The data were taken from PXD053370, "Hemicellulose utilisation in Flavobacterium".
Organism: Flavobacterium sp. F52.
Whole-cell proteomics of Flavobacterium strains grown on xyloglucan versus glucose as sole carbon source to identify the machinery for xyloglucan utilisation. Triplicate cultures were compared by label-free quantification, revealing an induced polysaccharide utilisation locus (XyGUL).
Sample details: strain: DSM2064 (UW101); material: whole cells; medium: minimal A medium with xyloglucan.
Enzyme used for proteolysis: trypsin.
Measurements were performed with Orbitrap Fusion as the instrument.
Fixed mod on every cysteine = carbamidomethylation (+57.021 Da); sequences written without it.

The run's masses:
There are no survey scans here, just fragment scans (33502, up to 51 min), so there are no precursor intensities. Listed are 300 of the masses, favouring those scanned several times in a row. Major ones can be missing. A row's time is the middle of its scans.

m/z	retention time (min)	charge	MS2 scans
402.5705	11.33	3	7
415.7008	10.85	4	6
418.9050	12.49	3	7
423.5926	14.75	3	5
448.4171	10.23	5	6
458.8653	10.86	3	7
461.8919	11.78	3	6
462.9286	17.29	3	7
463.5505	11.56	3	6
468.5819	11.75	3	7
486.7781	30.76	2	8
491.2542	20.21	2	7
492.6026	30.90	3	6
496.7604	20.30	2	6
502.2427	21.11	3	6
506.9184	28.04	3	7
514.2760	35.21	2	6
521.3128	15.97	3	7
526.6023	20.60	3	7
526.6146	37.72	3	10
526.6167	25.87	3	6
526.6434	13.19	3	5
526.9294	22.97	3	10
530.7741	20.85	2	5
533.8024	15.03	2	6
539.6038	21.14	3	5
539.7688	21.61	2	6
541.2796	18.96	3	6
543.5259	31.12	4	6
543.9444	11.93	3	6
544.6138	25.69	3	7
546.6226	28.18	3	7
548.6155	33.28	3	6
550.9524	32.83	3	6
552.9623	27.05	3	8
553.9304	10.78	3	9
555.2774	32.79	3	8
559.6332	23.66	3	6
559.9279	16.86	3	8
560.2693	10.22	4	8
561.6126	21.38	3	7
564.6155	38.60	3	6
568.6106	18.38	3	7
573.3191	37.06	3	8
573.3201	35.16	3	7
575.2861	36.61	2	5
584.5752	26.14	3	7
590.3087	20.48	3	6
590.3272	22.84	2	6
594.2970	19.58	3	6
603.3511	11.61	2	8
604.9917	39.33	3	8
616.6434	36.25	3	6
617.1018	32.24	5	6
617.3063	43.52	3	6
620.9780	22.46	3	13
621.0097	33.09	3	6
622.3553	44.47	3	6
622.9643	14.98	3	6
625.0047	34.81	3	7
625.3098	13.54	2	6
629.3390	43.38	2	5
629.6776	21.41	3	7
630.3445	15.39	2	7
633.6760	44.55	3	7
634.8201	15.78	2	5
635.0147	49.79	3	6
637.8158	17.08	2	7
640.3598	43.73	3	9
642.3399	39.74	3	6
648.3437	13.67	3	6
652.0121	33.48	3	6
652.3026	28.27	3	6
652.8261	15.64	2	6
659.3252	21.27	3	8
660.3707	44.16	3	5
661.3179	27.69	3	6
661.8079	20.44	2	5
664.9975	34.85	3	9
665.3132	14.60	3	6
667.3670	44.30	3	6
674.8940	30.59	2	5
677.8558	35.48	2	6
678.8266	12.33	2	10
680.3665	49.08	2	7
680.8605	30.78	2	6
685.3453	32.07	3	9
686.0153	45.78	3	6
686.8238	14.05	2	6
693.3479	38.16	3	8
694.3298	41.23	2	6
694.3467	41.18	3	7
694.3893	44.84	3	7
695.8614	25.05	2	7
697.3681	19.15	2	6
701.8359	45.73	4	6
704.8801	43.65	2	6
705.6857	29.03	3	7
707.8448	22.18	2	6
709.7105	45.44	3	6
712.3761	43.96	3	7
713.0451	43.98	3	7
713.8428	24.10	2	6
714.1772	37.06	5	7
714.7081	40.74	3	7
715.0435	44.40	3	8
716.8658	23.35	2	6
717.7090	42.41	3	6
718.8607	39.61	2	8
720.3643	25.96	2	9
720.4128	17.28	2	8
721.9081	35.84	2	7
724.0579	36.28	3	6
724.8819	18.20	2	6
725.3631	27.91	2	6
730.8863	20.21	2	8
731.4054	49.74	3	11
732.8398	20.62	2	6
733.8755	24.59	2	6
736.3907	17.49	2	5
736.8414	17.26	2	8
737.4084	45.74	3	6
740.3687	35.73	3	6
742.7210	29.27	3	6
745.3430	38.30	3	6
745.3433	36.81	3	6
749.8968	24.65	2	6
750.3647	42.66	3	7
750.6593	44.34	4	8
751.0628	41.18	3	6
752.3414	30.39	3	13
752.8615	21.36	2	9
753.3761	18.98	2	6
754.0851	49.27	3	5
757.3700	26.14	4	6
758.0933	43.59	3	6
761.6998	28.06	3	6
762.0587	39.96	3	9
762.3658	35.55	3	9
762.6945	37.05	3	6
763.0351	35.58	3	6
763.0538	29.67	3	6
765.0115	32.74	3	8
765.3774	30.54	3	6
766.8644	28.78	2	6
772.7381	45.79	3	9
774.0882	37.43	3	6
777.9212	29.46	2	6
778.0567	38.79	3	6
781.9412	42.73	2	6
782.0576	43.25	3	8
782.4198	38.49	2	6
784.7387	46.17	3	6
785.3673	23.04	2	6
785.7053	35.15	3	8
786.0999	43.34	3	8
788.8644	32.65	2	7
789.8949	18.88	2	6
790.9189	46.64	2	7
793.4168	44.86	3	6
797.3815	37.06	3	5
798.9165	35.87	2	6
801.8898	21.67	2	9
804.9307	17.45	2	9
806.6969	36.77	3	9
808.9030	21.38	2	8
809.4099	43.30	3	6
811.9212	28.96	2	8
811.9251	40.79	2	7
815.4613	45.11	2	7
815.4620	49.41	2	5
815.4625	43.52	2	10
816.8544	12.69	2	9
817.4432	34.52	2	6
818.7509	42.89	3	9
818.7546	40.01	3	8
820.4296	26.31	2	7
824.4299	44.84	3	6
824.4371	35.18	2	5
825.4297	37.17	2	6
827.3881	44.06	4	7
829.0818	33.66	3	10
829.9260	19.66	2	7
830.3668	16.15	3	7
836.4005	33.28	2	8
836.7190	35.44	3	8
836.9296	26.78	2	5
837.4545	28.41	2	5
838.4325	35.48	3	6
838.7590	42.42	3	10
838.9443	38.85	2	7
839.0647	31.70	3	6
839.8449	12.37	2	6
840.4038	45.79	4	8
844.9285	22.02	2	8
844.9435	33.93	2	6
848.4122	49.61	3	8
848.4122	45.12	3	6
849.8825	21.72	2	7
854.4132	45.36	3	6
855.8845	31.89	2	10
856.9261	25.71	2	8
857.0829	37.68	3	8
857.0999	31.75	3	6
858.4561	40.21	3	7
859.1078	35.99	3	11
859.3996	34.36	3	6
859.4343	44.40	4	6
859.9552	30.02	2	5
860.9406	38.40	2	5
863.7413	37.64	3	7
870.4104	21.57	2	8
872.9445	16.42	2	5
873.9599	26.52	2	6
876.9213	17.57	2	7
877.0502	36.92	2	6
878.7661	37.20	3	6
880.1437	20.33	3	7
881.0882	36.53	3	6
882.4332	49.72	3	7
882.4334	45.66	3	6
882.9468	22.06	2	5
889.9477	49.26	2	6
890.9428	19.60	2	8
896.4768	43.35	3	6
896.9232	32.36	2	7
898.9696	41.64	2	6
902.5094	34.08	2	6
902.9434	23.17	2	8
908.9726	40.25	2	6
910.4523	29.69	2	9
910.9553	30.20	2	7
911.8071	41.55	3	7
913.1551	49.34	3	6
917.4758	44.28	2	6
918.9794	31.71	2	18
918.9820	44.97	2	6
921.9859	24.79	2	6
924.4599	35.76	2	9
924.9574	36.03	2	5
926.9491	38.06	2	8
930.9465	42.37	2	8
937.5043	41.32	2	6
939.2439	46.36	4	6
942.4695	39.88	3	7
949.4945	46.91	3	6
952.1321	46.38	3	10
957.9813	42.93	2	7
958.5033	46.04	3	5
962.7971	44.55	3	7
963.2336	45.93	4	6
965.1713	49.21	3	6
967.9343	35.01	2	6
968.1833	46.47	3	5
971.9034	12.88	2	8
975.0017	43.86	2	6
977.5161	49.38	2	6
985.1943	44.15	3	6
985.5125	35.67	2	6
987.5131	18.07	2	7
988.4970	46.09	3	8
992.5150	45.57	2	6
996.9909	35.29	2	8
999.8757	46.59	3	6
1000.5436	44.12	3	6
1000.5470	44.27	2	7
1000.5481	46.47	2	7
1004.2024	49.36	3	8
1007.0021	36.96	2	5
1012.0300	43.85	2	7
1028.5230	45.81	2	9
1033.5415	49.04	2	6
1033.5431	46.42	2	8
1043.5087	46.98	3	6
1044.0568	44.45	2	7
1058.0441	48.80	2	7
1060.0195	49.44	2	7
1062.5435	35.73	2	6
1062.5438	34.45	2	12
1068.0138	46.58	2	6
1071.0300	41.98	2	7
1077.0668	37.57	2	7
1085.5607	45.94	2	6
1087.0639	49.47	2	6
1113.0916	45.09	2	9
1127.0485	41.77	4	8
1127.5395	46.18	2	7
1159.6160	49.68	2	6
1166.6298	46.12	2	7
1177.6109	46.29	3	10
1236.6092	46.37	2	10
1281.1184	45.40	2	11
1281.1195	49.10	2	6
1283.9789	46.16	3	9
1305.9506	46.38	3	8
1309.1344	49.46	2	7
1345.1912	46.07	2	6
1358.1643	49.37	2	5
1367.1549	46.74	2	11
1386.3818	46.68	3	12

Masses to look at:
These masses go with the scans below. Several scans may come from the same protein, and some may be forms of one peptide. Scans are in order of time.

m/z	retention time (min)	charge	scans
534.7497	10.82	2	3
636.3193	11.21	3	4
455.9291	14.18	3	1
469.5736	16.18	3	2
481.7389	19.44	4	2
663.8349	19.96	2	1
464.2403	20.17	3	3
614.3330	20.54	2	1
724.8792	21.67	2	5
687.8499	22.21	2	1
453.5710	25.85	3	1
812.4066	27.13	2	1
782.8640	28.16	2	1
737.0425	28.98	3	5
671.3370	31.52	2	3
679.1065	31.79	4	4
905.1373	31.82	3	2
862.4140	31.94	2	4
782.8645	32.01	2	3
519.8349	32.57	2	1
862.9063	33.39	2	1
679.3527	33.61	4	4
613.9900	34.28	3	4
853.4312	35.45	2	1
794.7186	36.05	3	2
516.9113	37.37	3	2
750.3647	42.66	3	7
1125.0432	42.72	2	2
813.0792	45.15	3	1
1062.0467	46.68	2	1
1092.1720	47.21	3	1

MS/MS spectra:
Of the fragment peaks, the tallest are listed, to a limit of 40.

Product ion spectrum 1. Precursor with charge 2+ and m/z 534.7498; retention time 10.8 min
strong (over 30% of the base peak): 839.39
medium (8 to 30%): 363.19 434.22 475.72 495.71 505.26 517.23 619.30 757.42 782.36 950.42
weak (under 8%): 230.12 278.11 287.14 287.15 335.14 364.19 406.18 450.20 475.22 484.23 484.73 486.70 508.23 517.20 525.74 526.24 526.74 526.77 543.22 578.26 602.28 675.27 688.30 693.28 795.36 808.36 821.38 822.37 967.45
Best hit: TQGYNAATDK, confident, 99%
Ions assigned: 363.19 is y3; 434.22 is y4; 505.26 is y5; 619.30 is y6; 782.36 is y7; 839.39 is y8; 967.45 is y9; 484.23 is y9++; 287.14 is b3; 450.20 is b4; 602.28 is y6-NH3; 821.38 is y8-H2O; 822.37 is y8-NH3; 950.42 is y9-NH3; 475.22 is y9-H2O++; 688.30 is b7-H2O; 525.74 is precursor-H2O++; 278.11 is internal YN; 475.72 is y9-H2O++ isotope; 484.73 is y9++ isotope

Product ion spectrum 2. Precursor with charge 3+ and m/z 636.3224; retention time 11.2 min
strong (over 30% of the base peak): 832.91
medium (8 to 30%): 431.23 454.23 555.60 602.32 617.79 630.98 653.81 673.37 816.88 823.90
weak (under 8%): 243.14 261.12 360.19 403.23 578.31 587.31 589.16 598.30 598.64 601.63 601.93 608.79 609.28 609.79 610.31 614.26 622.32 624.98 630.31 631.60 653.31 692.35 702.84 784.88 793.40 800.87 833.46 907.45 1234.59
Best hit: NKPYVAPTENTNSTDKK, confident, 99%
Ions assigned: 578.31 is y5; 692.35 is y6; 793.40 is y7; 907.45 is y8; 454.23 is y8++; 1234.59 is y11; 617.79 is y11++; 653.31 is y12++; 702.84 is y13++; 832.91 is y15++; 555.60 is y15+++; 598.30 is y16+++; 243.14 is b2; 602.32 is b5; 673.37 is b6; 816.88 is b15++; 608.79 is y11-H2O++; 609.28 is y11-NH3++; 823.90 is y15-H2O++; 630.31 is precursor-H2O+++; 261.12 is internal PY; 431.23 is internal PYVA; 598.64 is y16+++ isotope; 609.79 is y11-NH3++ isotope

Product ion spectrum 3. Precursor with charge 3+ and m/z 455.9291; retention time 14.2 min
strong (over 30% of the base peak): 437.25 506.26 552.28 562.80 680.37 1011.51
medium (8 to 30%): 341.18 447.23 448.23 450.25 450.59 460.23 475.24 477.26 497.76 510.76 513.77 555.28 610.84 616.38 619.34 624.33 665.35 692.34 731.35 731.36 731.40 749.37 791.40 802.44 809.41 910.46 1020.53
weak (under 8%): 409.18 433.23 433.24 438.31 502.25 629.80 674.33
Best hit: KIITTEKDYVR, confident, 99%
Source protein: Tetraacyldisaccharide 4'-kinase (lpxK, A0ABY0M3L8, Flavobacterium anhuiense)
Ions assigned: 437.25 is y3; 552.28 is y4; 680.37 is y5; 809.41 is y6; 910.46 is y7; 1011.51 is y8; 506.26 is y8++; 562.80 is y9++; 619.34 is y10++; 791.40 is y6-H2O; 438.31 is b4-H2O; 450.25 is precursor-NH3+++; 450.59 is precursor-NH3+++ isotope

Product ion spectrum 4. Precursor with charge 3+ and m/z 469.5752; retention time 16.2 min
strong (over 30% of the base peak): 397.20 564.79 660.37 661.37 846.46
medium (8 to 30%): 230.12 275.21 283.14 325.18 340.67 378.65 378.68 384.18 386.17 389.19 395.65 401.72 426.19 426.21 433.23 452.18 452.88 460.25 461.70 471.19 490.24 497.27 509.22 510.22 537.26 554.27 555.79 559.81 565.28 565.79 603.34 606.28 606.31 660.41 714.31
Best hit: LM[Oxidation]QTAWGDNVKK, confident, 99%
Ions assigned: 275.21 is y2; 603.34 is y5; 660.37 is y6; 846.46 is y7; 389.19 is b3; 490.24 is b4; 564.79 is y10-H2O++; 565.28 is y10-NH3++; 497.27 is b5-CH4SO; 386.17 is internal GDNV

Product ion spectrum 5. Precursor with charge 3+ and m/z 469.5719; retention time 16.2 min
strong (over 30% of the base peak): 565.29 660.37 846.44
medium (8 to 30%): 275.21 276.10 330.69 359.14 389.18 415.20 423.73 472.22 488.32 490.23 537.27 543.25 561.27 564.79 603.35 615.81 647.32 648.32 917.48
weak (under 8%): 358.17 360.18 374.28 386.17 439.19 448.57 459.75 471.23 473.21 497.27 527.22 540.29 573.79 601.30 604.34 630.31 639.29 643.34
The same precursor as scan 4 and at about the same time. Shared peaks include that scan's b4, y2, y5, y6 and y7.
Best hit: LM[Oxidation]QTAWGDNVKK, confident, 99%
Ions assigned: 275.21 is y2; 374.28 is y3; 488.32 is y4; 603.35 is y5; 660.37 is y6; 846.44 is y7; 423.73 is y7++; 917.48 is y8; 573.79 is y10++; 647.32 is y11++; 389.18 is b3; 490.23 is b4; 561.27 is b5; 643.34 is y6-NH3; 564.79 is y10-H2O++; 565.29 is y10-NH3++; 472.22 is b4-H2O; 473.21 is b4-NH3; 497.27 is b5-CH4SO; 543.25 is b5-H2O; 276.10 is internal M[Oxidation]Q; 386.17 is internal GDNV

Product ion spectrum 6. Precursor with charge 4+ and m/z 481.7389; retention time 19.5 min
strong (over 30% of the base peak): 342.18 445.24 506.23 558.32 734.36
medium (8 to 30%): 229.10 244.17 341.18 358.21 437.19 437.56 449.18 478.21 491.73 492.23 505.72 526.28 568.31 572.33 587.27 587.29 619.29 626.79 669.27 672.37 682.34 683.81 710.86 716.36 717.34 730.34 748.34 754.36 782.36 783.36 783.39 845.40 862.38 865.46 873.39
Best hit: PMLYGSSHHIENISNPK, confident, 99%
Ions assigned: 244.17 is y2; 358.21 is y3; 445.24 is y4; 558.32 is y5; 672.37 is y6; 526.28 is y9++; 229.10 is b2; 342.18 is b3; 873.39 is b8; 437.19 is b8++; 505.72 is b9++; 626.79 is b11++; 683.81 is b12++; 341.18 is y3-NH3; 783.39 is y7-H2O

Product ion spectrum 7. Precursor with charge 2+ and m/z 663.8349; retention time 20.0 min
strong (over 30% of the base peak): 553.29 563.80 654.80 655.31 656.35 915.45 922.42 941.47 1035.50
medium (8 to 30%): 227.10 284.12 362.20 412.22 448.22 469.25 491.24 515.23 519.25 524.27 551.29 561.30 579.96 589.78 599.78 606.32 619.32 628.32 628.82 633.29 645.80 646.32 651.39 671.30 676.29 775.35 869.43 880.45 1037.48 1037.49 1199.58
Best hit: KYLFVNNEDGK, probable, 90%
Ions assigned: 676.29 is y6; 775.35 is y7; 922.42 is y8; 1035.50 is y9; 599.78 is y10++; 651.39 is b5; 655.31 is precursor-NH3++

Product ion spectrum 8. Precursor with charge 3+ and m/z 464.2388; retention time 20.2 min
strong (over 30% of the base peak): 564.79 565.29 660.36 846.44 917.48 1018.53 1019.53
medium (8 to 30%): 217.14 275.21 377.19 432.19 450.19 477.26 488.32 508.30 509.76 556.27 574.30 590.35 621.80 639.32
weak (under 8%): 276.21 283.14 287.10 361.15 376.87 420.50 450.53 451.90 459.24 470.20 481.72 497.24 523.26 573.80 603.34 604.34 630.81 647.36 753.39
Relative to scan 5, the neutral mass is about 16.00 Da lighter. Shared peaks include scan 5's y2, y4, y5, y6, y7, y8 and y10++. Moved by the same mass, divided by the ion's charge: that scan's y11++ to 639.32.
Best hit: LMQTAWGDNVKK, probable, 90%
Ions assigned: 275.21 is y2; 488.32 is y4; 603.34 is y5; 660.36 is y6; 846.44 is y7; 917.48 is y8; 459.24 is y8++; 1018.53 is y9; 509.76 is y9++; 573.80 is y10++; 639.32 is y11++; 564.79 is y10-H2O++; 565.29 is y10-NH3++; 630.81 is y11-NH3++; 217.14 is a2; 361.15 is internal MQT; 432.19 is internal MQTA; 1019.53 is y9 isotope

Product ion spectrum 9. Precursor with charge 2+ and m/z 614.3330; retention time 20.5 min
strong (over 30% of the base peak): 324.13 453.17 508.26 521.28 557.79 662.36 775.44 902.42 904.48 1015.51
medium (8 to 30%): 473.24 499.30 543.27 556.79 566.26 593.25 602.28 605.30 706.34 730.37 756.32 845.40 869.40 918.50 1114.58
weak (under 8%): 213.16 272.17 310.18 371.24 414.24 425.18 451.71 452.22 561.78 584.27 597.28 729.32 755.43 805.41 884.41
Best hit: IVLGDKEYYK, confident, 99%
Source protein: Xylose isomerase (xylA, A0A444VT62, Flavobacterium anhuiense)
Ions assigned: 310.18 is y2; 473.24 is y3; 602.28 is y4; 730.37 is y5; 845.40 is y6; 902.42 is y7; 451.71 is y7++; 1015.51 is y8; 508.26 is y8++; 1114.58 is y9; 557.79 is y9++; 755.43 is b7; 918.50 is b8; 584.27 is y4-H2O; 884.41 is y7-H2O; 414.24 is internal LGDK; 452.22 is y7++ isotope
Further peaks fit a co-eluting peptide: DAHEIYQVPR [z=2] - 272.17 is y2; 324.13 is b3; 371.24 is y3; 453.17 is b4; 499.30 is y4; 566.26 is b5; 662.36 is y5; 729.32 is b6; 775.44 is y6; 904.48 is y7

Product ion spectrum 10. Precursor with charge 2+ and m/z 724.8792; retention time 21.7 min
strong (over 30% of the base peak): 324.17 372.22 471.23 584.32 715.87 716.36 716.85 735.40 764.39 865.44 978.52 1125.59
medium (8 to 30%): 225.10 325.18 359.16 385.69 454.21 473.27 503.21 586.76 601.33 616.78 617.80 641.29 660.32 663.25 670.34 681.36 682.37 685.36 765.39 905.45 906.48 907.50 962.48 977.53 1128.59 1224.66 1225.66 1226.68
Best hit: SHVFITYQTPQK, confident, 99%
Ions assigned: 372.22 is y3; 473.27 is y4; 601.33 is y5; 764.39 is y6; 865.44 is y7; 978.52 is y8; 1125.59 is y9; 1224.66 is y10; 681.36 is y11++; 225.10 is b2; 324.17 is b3; 471.23 is b4; 584.32 is b5; 685.36 is b6; 715.87 is precursor-H2O++; 716.36 is precursor-NH3++; 1225.66 is y10 isotope

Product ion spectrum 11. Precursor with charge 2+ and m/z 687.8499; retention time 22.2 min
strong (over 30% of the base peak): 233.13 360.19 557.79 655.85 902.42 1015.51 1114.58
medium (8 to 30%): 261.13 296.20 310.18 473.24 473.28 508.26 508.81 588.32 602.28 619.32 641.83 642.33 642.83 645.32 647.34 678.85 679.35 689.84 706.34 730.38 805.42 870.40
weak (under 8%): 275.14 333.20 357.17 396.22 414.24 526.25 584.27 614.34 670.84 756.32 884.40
Compared with scan 9, the neutral mass is about 147.03 Da heavier. Recurring here: that scan's y3, y4, y5, y7, y8, y8++, y9 and y9++.
Best hit: M[Oxidation]IVLGDKEYYK, confident, 99%
Source protein: Xylose isomerase (xylA, A0A444VT62, Flavobacterium anhuiense)
Ions assigned: 310.18 is y2; 473.24 is y3; 602.28 is y4; 730.38 is y5; 902.42 is y7; 1015.51 is y8; 508.26 is y8++; 1114.58 is y9; 557.79 is y9++; 614.34 is y10++; 261.13 is b2; 360.19 is b3; 473.28 is b4; 645.32 is b6; 584.27 is y4-H2O; 357.17 is y5-NH3++; 884.40 is y7-H2O; 296.20 is b3-CH4SO; 233.13 is a2; 655.85 is precursor-CH4SO++; 678.85 is precursor-H2O++; 414.24 is internal LGDK; 679.35 is precursor-H2O++ isotope

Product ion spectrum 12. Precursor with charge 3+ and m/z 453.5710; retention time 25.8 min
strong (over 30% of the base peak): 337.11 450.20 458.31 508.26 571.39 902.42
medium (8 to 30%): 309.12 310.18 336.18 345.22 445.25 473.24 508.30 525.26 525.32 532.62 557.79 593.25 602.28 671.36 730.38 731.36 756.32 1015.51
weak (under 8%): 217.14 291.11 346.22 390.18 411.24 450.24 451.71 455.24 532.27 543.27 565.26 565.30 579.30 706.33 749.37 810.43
Compared with scan 11, the neutral mass is about 15.99 Da lighter. Shared peaks include scan 11's y2, y3, y4, y5, y7, y8, y8++ and y9++.
Best hit: MIVLGDKEYYK, confident, 99%
Source protein: Xylose isomerase (xylA, A0A444VT62, Flavobacterium anhuiense)
Ions assigned: 310.18 is y2; 473.24 is y3; 602.28 is y4; 730.38 is y5; 902.42 is y7; 451.71 is y7++; 1015.51 is y8; 508.26 is y8++; 557.79 is y9++; 217.14 is a2

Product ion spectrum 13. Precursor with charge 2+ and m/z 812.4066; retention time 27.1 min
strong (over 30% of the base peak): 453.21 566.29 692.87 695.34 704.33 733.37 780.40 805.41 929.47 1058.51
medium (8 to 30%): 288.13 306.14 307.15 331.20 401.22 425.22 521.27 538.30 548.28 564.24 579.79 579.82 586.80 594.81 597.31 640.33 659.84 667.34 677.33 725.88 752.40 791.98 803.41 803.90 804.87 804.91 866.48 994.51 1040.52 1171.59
Best hit: GTFFIEPKPM[Oxidation]EPSK, confident, 99%
Source protein: Xylose isomerase (xylA, A0A444VT62, Flavobacterium anhuiense)
Ions assigned: 331.20 is y3; 704.33 is y6; 929.47 is y8; 1058.51 is y9; 1171.59 is y10; 659.84 is y11++; 733.37 is y12++; 306.14 is b3; 453.21 is b4; 566.29 is b5; 695.34 is b6; 640.33 is y6-CH4SO; 994.51 is y9-CH4SO; 288.13 is b3-H2O; 548.28 is b5-H2O; 677.33 is b6-H2O; 425.22 is a4; 538.30 is a5; 667.34 is a6; 780.40 is precursor-CH4SO++; 803.90 is precursor-NH3++

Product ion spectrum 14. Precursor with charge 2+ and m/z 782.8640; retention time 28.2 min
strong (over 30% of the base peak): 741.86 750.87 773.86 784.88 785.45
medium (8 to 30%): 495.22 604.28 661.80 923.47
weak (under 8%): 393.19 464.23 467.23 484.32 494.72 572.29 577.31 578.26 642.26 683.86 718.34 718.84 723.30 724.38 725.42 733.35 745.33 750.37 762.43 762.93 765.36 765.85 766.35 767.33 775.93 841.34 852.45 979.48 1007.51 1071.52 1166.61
Best hit: ELDHM[Oxidation]AQFLAMSR, confident, 99%
Source protein: Xylose isomerase (xylA, A0A444VT62, Flavobacterium anhuiense)
Ions assigned: 393.19 is y3; 464.23 is y4; 577.31 is y5; 724.38 is y6; 852.45 is y7; 923.47 is y8; 604.28 is y10++; 661.80 is y11++; 718.34 is y12++; 495.22 is b4; 642.26 is b5; 841.34 is b7; 494.72 is b8++; 572.29 is y10-CH4SO++; 578.26 is b10-NH3++; 750.87 is precursor-CH4SO++; 773.86 is precursor-H2O++; 718.84 is y12++ isotope

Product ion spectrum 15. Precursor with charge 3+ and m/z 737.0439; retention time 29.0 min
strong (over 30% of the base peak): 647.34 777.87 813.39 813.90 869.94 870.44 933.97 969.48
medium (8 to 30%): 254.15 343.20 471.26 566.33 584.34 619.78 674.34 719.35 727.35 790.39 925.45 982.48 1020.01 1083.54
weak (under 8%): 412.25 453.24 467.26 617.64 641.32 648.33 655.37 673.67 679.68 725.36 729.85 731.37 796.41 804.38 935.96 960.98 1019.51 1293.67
Best hit: ATVAQIATCPITGEAHLYHR, confident, 99%
Source protein: Large ribosomal subunit protein bL32 (rpmF, A0A1G5K367, Flavobacterium anhuiense)
Ions assigned: 796.41 is y6; 925.45 is y7; 982.48 is y8; 1083.54 is y9; 1293.67 is y11; 647.34 is y11++; 727.35 is y12++; 777.87 is y13++; 813.39 is y14++; 869.94 is y15++; 933.97 is y16++; 969.48 is y17++; 679.68 is y18+++; 343.20 is b4; 471.26 is b5; 584.34 is b6; 655.37 is b7; 804.38 is y14-H2O++; 254.15 is b3-H2O; 453.24 is b5-H2O; 566.33 is b6-H2O; 731.37 is precursor-NH3+++; 412.25 is internal VAQI; 813.90 is y14++ isotope; 870.44 is y15++ isotope

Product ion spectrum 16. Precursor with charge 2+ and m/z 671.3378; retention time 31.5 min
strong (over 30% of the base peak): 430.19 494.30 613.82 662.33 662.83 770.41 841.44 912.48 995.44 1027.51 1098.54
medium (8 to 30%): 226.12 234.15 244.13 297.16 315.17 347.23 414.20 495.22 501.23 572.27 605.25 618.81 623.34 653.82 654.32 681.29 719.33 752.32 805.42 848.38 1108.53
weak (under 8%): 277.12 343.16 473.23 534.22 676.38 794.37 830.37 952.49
Best hit: DKADAAFEFISK, confident, 99%
Source protein: Xylose isomerase (xylA, A0A444VT62, Flavobacterium anhuiense)
Ions assigned: 234.15 is y2; 347.23 is y3; 494.30 is y4; 623.34 is y5; 770.41 is y6; 841.44 is y7; 912.48 is y8; 1027.51 is y9; 1098.54 is y10; 613.82 is y11++; 244.13 is b2; 315.17 is b3; 430.19 is b4; 501.23 is b5; 572.27 is b6; 719.33 is b7; 848.38 is b8; 995.44 is b9; 1108.53 is b10; 226.12 is b2-H2O; 297.16 is b3-H2O; 830.37 is b8-H2O; 662.33 is precursor-H2O++; 662.83 is precursor-NH3++; 277.12 is internal FE; 495.22 is internal AFEF

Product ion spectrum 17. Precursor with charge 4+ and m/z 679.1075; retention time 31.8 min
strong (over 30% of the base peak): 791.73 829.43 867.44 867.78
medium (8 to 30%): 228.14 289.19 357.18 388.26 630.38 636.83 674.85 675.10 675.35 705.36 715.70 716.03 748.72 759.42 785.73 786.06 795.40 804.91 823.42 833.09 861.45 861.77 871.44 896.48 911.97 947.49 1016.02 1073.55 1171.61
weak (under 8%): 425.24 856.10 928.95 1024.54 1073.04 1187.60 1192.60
Best hit: INIEVNHATLAQHTFQHELEVAAK, confident, 99%
Source protein: Xylose isomerase (xylA, A0A444VT62, Flavobacterium anhuiense)
Ions assigned: 289.19 is y3; 388.26 is y4; 630.38 is y6; 759.42 is y7; 896.48 is y8; 1024.54 is y9; 1171.61 is y10; 636.83 is y11++; 705.36 is y12++; 804.91 is y14++; 861.45 is y15++; 911.97 is y16++; 947.49 is y17++; 1016.02 is y18++; 1073.04 is y19++; 715.70 is y19+++; 748.72 is y20+++; 791.73 is y21+++; 829.43 is y22+++; 867.44 is y23+++; 228.14 is b2; 674.85 is precursor-NH3++++; 357.18 is internal NIE; 675.10 is precursor-NH3++++ isotope; 675.35 is precursor-NH3++++ 2nd isotope; 716.03 is y19+++ isotope; 867.78 is y23+++ isotope; 1073.55 is y19++ isotope

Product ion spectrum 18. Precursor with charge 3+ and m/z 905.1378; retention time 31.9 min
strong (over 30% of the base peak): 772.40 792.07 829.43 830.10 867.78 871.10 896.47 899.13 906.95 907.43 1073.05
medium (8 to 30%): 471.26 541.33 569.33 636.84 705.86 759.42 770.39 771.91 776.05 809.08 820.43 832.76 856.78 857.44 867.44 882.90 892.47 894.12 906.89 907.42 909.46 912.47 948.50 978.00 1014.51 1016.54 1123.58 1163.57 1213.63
Same neutral mass as scan 17, in a different charge state and at about the same time. Recurring here: scan 17's y7, y8, y11++, y19++, y22+++ and y23+++.
Best hit: INIEVNHATLAQHTFQHELEVAAK, probable, 90%
Source protein: Xylose isomerase (xylA, A0A444VT62, Flavobacterium anhuiense)
Ions assigned: 759.42 is y7; 896.47 is y8; 636.84 is y11++; 1073.05 is y19++; 829.43 is y22+++; 867.44 is y23+++; 569.33 is b5; 820.43 is b7; 771.91 is b14++; 909.46 is b16++; 978.00 is b17++; 1163.57 is b20++; 541.33 is a5; 899.13 is precursor-H2O+++; 867.78 is y23+++ isotope

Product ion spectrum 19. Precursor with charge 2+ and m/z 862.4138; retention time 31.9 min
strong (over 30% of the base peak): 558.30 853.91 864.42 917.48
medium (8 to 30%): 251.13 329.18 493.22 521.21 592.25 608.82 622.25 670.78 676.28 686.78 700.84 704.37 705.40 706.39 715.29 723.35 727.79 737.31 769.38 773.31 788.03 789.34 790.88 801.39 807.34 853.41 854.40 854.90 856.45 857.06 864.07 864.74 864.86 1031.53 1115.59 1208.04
Best hit: FMNGAATNPDFNVVAR, probable, 90%
Source protein: Xylose isomerase (xylA, A0A444VT62, Flavobacterium anhuiense)
Ions assigned: 705.40 is y6; 917.48 is y8; 1031.53 is y9; 723.35 is y14++; 521.21 is b5; 592.25 is b6; 807.34 is b8; 676.28 is b7-NH3; 789.34 is b8-H2O; 493.22 is a5; 853.41 is precursor-H2O++; 853.91 is precursor-NH3++

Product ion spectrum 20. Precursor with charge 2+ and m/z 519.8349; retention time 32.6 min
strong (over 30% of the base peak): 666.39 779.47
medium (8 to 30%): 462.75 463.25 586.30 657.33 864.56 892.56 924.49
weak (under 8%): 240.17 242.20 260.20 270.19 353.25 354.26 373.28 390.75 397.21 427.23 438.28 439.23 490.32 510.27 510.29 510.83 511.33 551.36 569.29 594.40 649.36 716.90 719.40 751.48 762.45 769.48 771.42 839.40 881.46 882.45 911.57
Best hit: RIPALDLIK, confident, 99%
Ions assigned: 260.20 is y2; 373.28 is y3; 769.48 is y7; 270.19 is b2; 438.28 is b4; 551.36 is b5; 666.39 is b6; 779.47 is b7; 892.56 is b8; 649.36 is b6-NH3; 762.45 is b7-NH3; 242.20 is a2; 751.48 is a7; 864.56 is a8; 510.83 is precursor-H2O++; 511.33 is precursor-NH3++; 397.21 is internal PALD; 510.29 is internal PALDL

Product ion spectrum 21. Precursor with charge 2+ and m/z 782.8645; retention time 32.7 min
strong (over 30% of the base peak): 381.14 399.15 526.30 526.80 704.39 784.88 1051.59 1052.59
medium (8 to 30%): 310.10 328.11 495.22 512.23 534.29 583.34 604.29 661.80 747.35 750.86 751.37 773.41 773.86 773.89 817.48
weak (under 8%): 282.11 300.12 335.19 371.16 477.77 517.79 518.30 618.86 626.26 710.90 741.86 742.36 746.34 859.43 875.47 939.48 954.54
Same precursor as scan 14, but 5 min later. A modification may sit on another residue here, which would move the fragments between the two sites. Recurring here: scan 14's b4, y10++ and y11++.
Best hit: ELDHMAQFLAM[Oxidation]SR, probable, 85%
Source protein: Xylose isomerase (xylA, A0A444VT62, Flavobacterium anhuiense)
Ions assigned: 939.48 is y8; 604.29 is y10++; 661.80 is y11++; 495.22 is b4; 626.26 is b5; 875.47 is y8-CH4SO; 750.86 is precursor-CH4SO++; 773.86 is precursor-H2O++; 751.37 is precursor-CH4SO++ isotope

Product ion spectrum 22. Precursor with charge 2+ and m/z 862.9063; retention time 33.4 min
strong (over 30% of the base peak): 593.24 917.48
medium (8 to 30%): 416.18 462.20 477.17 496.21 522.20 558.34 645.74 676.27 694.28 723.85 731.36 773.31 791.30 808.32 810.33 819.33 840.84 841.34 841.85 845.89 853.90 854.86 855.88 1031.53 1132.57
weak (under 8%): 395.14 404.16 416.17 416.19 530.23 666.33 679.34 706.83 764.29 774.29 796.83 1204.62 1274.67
Against scan 19, the neutral mass is about 0.98 Da heavier. The peaks in common include scan 19's y8 and y9. Moved by the same mass, divided by the ion's charge: scan 19's b5 to 522.20, b6 to 593.24, b8 to 808.32, y14++ to 723.85.
Best hit: FMN[Deamidated]GAATNPDFNVVAR, probable, 95%
Source protein: Xylose isomerase (xylA, A0A444VT62, Flavobacterium anhuiense)
Ions assigned: 558.34 is y5; 917.48 is y8; 1031.53 is y9; 1132.57 is y10; 1274.67 is y12; 666.33 is y13++; 723.85 is y14++; 522.20 is b5; 593.24 is b6; 694.28 is b7; 808.32 is b8; 676.27 is b7-H2O; 791.30 is b8-NH3; 853.90 is precursor-H2O++

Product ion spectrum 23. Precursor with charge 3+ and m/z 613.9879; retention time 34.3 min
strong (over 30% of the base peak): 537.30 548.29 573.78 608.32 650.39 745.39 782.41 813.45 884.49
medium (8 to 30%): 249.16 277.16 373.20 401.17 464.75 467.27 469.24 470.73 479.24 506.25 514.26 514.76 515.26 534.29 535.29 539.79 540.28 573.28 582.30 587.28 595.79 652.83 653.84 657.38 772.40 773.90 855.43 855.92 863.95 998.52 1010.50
Best hit: LYKEPNPNAYLATFAK, probable, 90%
Ions assigned: 537.30 is y5; 650.39 is y6; 813.45 is y7; 884.49 is y8; 998.52 is y9; 548.29 is y10++; 653.84 is y12++; 782.41 is y14++; 863.95 is y15++; 277.16 is b2; 534.29 is b4; 745.39 is b6; 373.20 is b6++; 514.26 is b9++; 595.79 is b10++; 539.79 is y10-NH3++; 773.90 is y14-NH3++; 855.43 is y15-NH3++; 587.28 is b10-NH3++; 249.16 is a2; 608.32 is precursor-NH3+++; 469.24 is internal KEPN; 514.76 is b9++ isotope; 855.92 is y15-NH3++ isotope

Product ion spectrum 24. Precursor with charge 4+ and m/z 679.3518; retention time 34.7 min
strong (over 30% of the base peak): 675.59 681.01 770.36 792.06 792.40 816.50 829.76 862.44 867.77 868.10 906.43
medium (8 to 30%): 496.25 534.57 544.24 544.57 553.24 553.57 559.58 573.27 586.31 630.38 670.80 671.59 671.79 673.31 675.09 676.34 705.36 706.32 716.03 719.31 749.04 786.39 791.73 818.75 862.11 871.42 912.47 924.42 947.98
Best hit: INIEVNHATLAQ[Deamidated]HTFQHELEVAAK, unlikely, 30%; IN[Deamidated]IEVNHATLAQHTFQHELEVAAK, unlikely, 20%; INIEVN[Deamidated]HATLAQHTFQHELEVAAK, unlikely, 10%
Positional isomers that this scan does not fully resolve.
Source protein: Xylose isomerase (xylA, A0A444VT62, Flavobacterium anhuiense), if the peptide is right
Ions assigned for the first candidate: 630.38 is y6; 586.31 is y10++; 705.36 is y12++; 912.47 is y16++; 947.98 is y17++; 716.03 is y19+++; 749.04 is y20+++; 792.06 is y21+++; 829.76 is y22+++; 867.77 is y23+++; 675.09 is precursor-NH3++++; 792.40 is y21+++ isotope; 868.10 is y23+++ isotope

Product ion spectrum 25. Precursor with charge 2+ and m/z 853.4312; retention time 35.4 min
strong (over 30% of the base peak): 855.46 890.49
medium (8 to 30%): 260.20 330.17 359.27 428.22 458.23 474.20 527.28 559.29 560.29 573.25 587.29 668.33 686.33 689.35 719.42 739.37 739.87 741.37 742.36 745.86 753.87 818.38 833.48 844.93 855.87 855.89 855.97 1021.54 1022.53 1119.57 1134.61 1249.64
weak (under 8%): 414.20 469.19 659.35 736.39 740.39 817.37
Best hit: DLMNIPEGATFVDRK, probable, 90%
Ions assigned: 1022.53 is y9; 1119.57 is y10; 560.29 is y10++; 739.37 is y13++; 474.20 is b4; 587.29 is b5; 559.29 is a5; 844.93 is precursor-NH3++; 739.87 is y13++ isotope
Further peaks fit a co-eluting peptide: SLEQDLMGNSTTAVIK [z=2] - 359.27 is y3; 458.23 is b4; 573.25 is b5; 686.33 is b6; 719.42 is y7; 817.37 is b7; 833.48 is y8; 890.49 is y9; 1021.54 is y10; 1134.61 is y11; 1249.64 is y12

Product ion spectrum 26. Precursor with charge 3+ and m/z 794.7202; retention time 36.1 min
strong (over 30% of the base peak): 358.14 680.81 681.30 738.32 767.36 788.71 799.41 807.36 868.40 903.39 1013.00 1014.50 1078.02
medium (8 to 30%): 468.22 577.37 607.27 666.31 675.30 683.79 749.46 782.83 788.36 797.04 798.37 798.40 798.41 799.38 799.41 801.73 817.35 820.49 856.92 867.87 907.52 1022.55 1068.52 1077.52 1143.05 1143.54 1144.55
Best hit: PMEPSKHQYDFDSATAIGFLK, confident, 99%
Source protein: Xylose isomerase (xylA, A0A444VT62, Flavobacterium anhuiense)
Ions assigned: 577.37 is y5; 749.46 is y7; 820.49 is y8; 907.52 is y9; 1022.55 is y10; 856.92 is y15++; 1013.00 is y18++; 1077.52 is y19++; 1143.05 is y20++; 358.14 is b3; 468.22 is b8++; 607.27 is b10++; 680.81 is b11++; 738.32 is b12++; 817.35 is b14++; 867.87 is b15++; 903.39 is b16++; 1068.52 is y19-H2O++; 788.71 is precursor-H2O+++; 681.30 is b11++ isotope; 1078.02 is y19++ isotope

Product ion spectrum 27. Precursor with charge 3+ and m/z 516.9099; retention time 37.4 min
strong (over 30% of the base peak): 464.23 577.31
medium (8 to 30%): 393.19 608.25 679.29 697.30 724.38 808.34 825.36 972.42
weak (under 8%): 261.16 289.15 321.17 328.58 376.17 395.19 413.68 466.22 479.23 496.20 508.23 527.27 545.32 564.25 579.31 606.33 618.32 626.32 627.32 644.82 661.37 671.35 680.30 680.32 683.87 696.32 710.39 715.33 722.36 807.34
Compared with scan 14, this peptide measures about 16.01 Da lighter. Shared peaks include that scan's y3, y4, y5 and y6. Moved by the same mass: that scan's b7 to 825.36.
Best hit: ELDHMAQFLAMSR, probable, 90%
Source protein: Xylose isomerase (xylA, A0A444VT62, Flavobacterium anhuiense)
Ions assigned: 393.19 is y3; 464.23 is y4; 577.31 is y5; 724.38 is y6; 697.30 is b6; 825.36 is b7; 972.42 is b8; 376.17 is y3-NH3; 608.25 is b5-H2O; 679.29 is b6-H2O

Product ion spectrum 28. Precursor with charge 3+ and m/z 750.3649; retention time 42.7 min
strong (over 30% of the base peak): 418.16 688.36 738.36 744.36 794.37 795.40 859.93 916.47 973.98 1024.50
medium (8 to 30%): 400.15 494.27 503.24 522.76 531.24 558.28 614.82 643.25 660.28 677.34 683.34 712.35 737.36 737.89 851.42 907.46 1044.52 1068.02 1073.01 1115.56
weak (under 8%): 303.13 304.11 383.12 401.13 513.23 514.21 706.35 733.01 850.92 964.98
Best hit: NSTDLEDVFLAHIGGADTFAR, confident, 99%
Source protein: Xylose isomerase (xylA, A0A444VT62, Flavobacterium anhuiense)
Ions assigned: 494.27 is y4; 737.36 is y7; 794.37 is y8; 907.46 is y9; 1044.52 is y10; 522.76 is y10++; 1115.56 is y11; 558.28 is y11++; 614.82 is y12++; 688.36 is y13++; 737.89 is y14++; 795.40 is y15++; 859.93 is y16++; 916.47 is y17++; 973.98 is y18++; 1024.50 is y19++; 683.34 is y19+++; 1068.02 is y20++; 712.35 is y20+++; 303.13 is b3; 418.16 is b4; 531.24 is b5; 660.28 is b6; 850.92 is y16-H2O++; 964.98 is y18-H2O++; 400.15 is b4-H2O; 401.13 is b4-NH3; 513.23 is b5-H2O; 514.21 is b5-NH3; 643.25 is b6-NH3; 503.24 is a5; 744.36 is precursor-H2O+++; 304.11 is internal STD; 851.42 is y16-H2O++ isotope

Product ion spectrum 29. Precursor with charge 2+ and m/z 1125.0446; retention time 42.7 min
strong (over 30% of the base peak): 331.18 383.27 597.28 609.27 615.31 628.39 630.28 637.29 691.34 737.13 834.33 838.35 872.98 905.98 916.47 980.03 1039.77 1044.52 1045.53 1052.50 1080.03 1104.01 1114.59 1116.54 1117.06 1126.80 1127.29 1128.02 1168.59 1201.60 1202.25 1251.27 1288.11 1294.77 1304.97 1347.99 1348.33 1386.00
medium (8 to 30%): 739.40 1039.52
Best hit: NSTDLEDVFLAHIGGADTFAR, possible, 60%
Source protein: Xylose isomerase (xylA, A0A444VT62, Flavobacterium anhuiense), if the peptide is right
Ions assigned: 1044.52 is y10; 916.47 is y17++; 1116.54 is precursor-NH3++

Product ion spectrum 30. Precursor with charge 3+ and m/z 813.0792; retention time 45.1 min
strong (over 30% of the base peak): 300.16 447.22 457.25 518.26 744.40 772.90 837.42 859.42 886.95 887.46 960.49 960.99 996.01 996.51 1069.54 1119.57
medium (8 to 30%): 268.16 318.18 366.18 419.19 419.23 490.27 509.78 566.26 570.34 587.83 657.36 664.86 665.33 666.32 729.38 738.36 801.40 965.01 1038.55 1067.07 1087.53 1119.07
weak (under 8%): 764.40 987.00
Best hit: AEVFAFVESELKDLDSSLPNAR, confident, 99%
Ions assigned: 457.25 is y4; 570.34 is y5; 657.36 is y6; 744.40 is y7; 859.42 is y8; 1087.53 is y10; 664.86 is y12++; 729.38 is y13++; 772.90 is y14++; 837.42 is y15++; 886.95 is y16++; 960.49 is y17++; 996.01 is y18++; 1069.54 is y19++; 1119.07 is y20++; 300.16 is b3; 447.22 is b4; 518.26 is b5; 665.33 is b6; 764.40 is b7; 987.00 is y18-H2O++; 419.23 is a4; 490.27 is a5; 318.18 is internal VFA; 366.18 is internal FAF; 887.46 is y16++ isotope; 960.99 is y17++ isotope; 996.51 is y18++ isotope; 1119.57 is y20++ isotope

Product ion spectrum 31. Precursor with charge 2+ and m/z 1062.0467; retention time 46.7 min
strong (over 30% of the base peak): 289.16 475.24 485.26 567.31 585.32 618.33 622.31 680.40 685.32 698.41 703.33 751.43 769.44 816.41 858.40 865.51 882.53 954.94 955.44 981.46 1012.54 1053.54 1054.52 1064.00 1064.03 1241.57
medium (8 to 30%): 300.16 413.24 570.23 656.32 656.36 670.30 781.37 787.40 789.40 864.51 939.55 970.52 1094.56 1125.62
Best hit: LALDATIALGGENYVFWGGR, confident, 99%
Source protein: Xylose isomerase (xylA, A0A444VT62, Flavobacterium anhuiense)
Ions assigned: 289.16 is y3; 475.24 is y4; 622.31 is y5; 1241.57 is y11; 413.24 is b4; 585.32 is b6; 698.41 is b7; 769.44 is b8; 882.53 is b9; 939.55 is b10; 1125.62 is b12; 981.46 is y8-NH3; 567.31 is b6-H2O; 680.40 is b7-H2O; 751.43 is b8-H2O; 864.51 is b9-H2O; 1053.54 is precursor-NH3++; 300.16 is internal ALD

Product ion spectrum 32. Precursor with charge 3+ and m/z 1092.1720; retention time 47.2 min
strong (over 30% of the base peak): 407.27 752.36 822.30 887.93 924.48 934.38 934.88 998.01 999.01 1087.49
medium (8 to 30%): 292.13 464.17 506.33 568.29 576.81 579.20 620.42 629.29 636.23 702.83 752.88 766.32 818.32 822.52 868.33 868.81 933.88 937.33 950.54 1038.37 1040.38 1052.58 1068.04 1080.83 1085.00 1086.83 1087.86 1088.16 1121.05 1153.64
Best hit: GDYQNGWDTDQFPNNIQETTEAMLVFLK, probable, 90%
Source protein: Xylose isomerase (xylA, A0A444VT62, Flavobacterium anhuiense)
Ions assigned: 407.27 is y3; 506.33 is y4; 950.54 is y8; 576.81 is y10++; 924.48 is y16++; 998.01 is y17++; 464.17 is b4; 568.29 is y10-NH3++

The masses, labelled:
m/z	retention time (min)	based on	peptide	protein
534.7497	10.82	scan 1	TQGYNAATDK	-
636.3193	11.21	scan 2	NKPYVAPTENTNSTDKK	-
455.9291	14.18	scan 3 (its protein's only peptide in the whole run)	KIITTEKDYVR	lpxK (rests on one peptide)
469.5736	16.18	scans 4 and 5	LM[Oxidation]QTAWGDNVKK	-
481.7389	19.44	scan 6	PMLYGSSHHIENISNPK	-
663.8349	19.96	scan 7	KYLFVNNEDGK	-
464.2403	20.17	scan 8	LMQTAWGDNVKK	-
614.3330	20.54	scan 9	IVLGDKEYYK	xylA
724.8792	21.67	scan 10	SHVFITYQTPQK	-
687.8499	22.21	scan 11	M[Oxidation]IVLGDKEYYK	xylA
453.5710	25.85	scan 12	MIVLGDKEYYK	xylA
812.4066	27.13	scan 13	GTFFIEPKPM[Oxidation]EPSK	xylA
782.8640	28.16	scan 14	ELDHM[Oxidation]AQFLAMSR	xylA
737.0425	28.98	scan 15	ATVAQIATCPITGEAHLYHR	rpmF
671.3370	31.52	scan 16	DKADAAFEFISK	xylA
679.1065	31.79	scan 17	INIEVNHATLAQHTFQHELEVAAK	xylA
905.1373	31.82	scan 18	INIEVNHATLAQHTFQHELEVAAK	xylA
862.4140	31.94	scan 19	FMNGAATNPDFNVVAR	xylA
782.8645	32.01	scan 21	ELDHMAQFLAM[Oxidation]SR	xylA
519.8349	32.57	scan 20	RIPALDLIK	-
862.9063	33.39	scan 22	FMN[Deamidated]GAATNPDFNVVAR	xylA
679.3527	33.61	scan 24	INIEVNHATLAQ[Deamidated]HTFQHELEVAAK (only a guess)	xylA, if the peptide is right
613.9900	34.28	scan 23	LYKEPNPNAYLATFAK	-
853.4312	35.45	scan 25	DLMNIPEGATFVDRK	-
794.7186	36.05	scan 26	PMEPSKHQYDFDSATAIGFLK	xylA
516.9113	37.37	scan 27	ELDHMAQFLAMSR	xylA
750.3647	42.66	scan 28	NSTDLEDVFLAHIGGADTFAR	xylA
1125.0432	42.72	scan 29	NSTDLEDVFLAHIGGADTFAR (uncertain)	xylA, if the peptide is right
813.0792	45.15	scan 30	AEVFAFVESELKDLDSSLPNAR	-
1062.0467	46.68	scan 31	LALDATIALGGENYVFWGGR	xylA
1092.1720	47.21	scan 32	GDYQNGWDTDQFPNNIQETTEAMLVFLK	xylA

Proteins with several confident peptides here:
- Scans 9, 11, 12, 13, 14, 16, 17, 18, 19, 21, 22, 26, 27, 28, 31 and 32: 11 peptides of Xylose isomerase (xylA, A0A444VT62, Flavobacterium anhuiense). These scans cover residues 1-11, 86-97, 155-170, 177-196, 210-222, 232-260, 270-293, 305-332 and 350-370 of its 441 residues. Scans 24 and 29 may belong here too.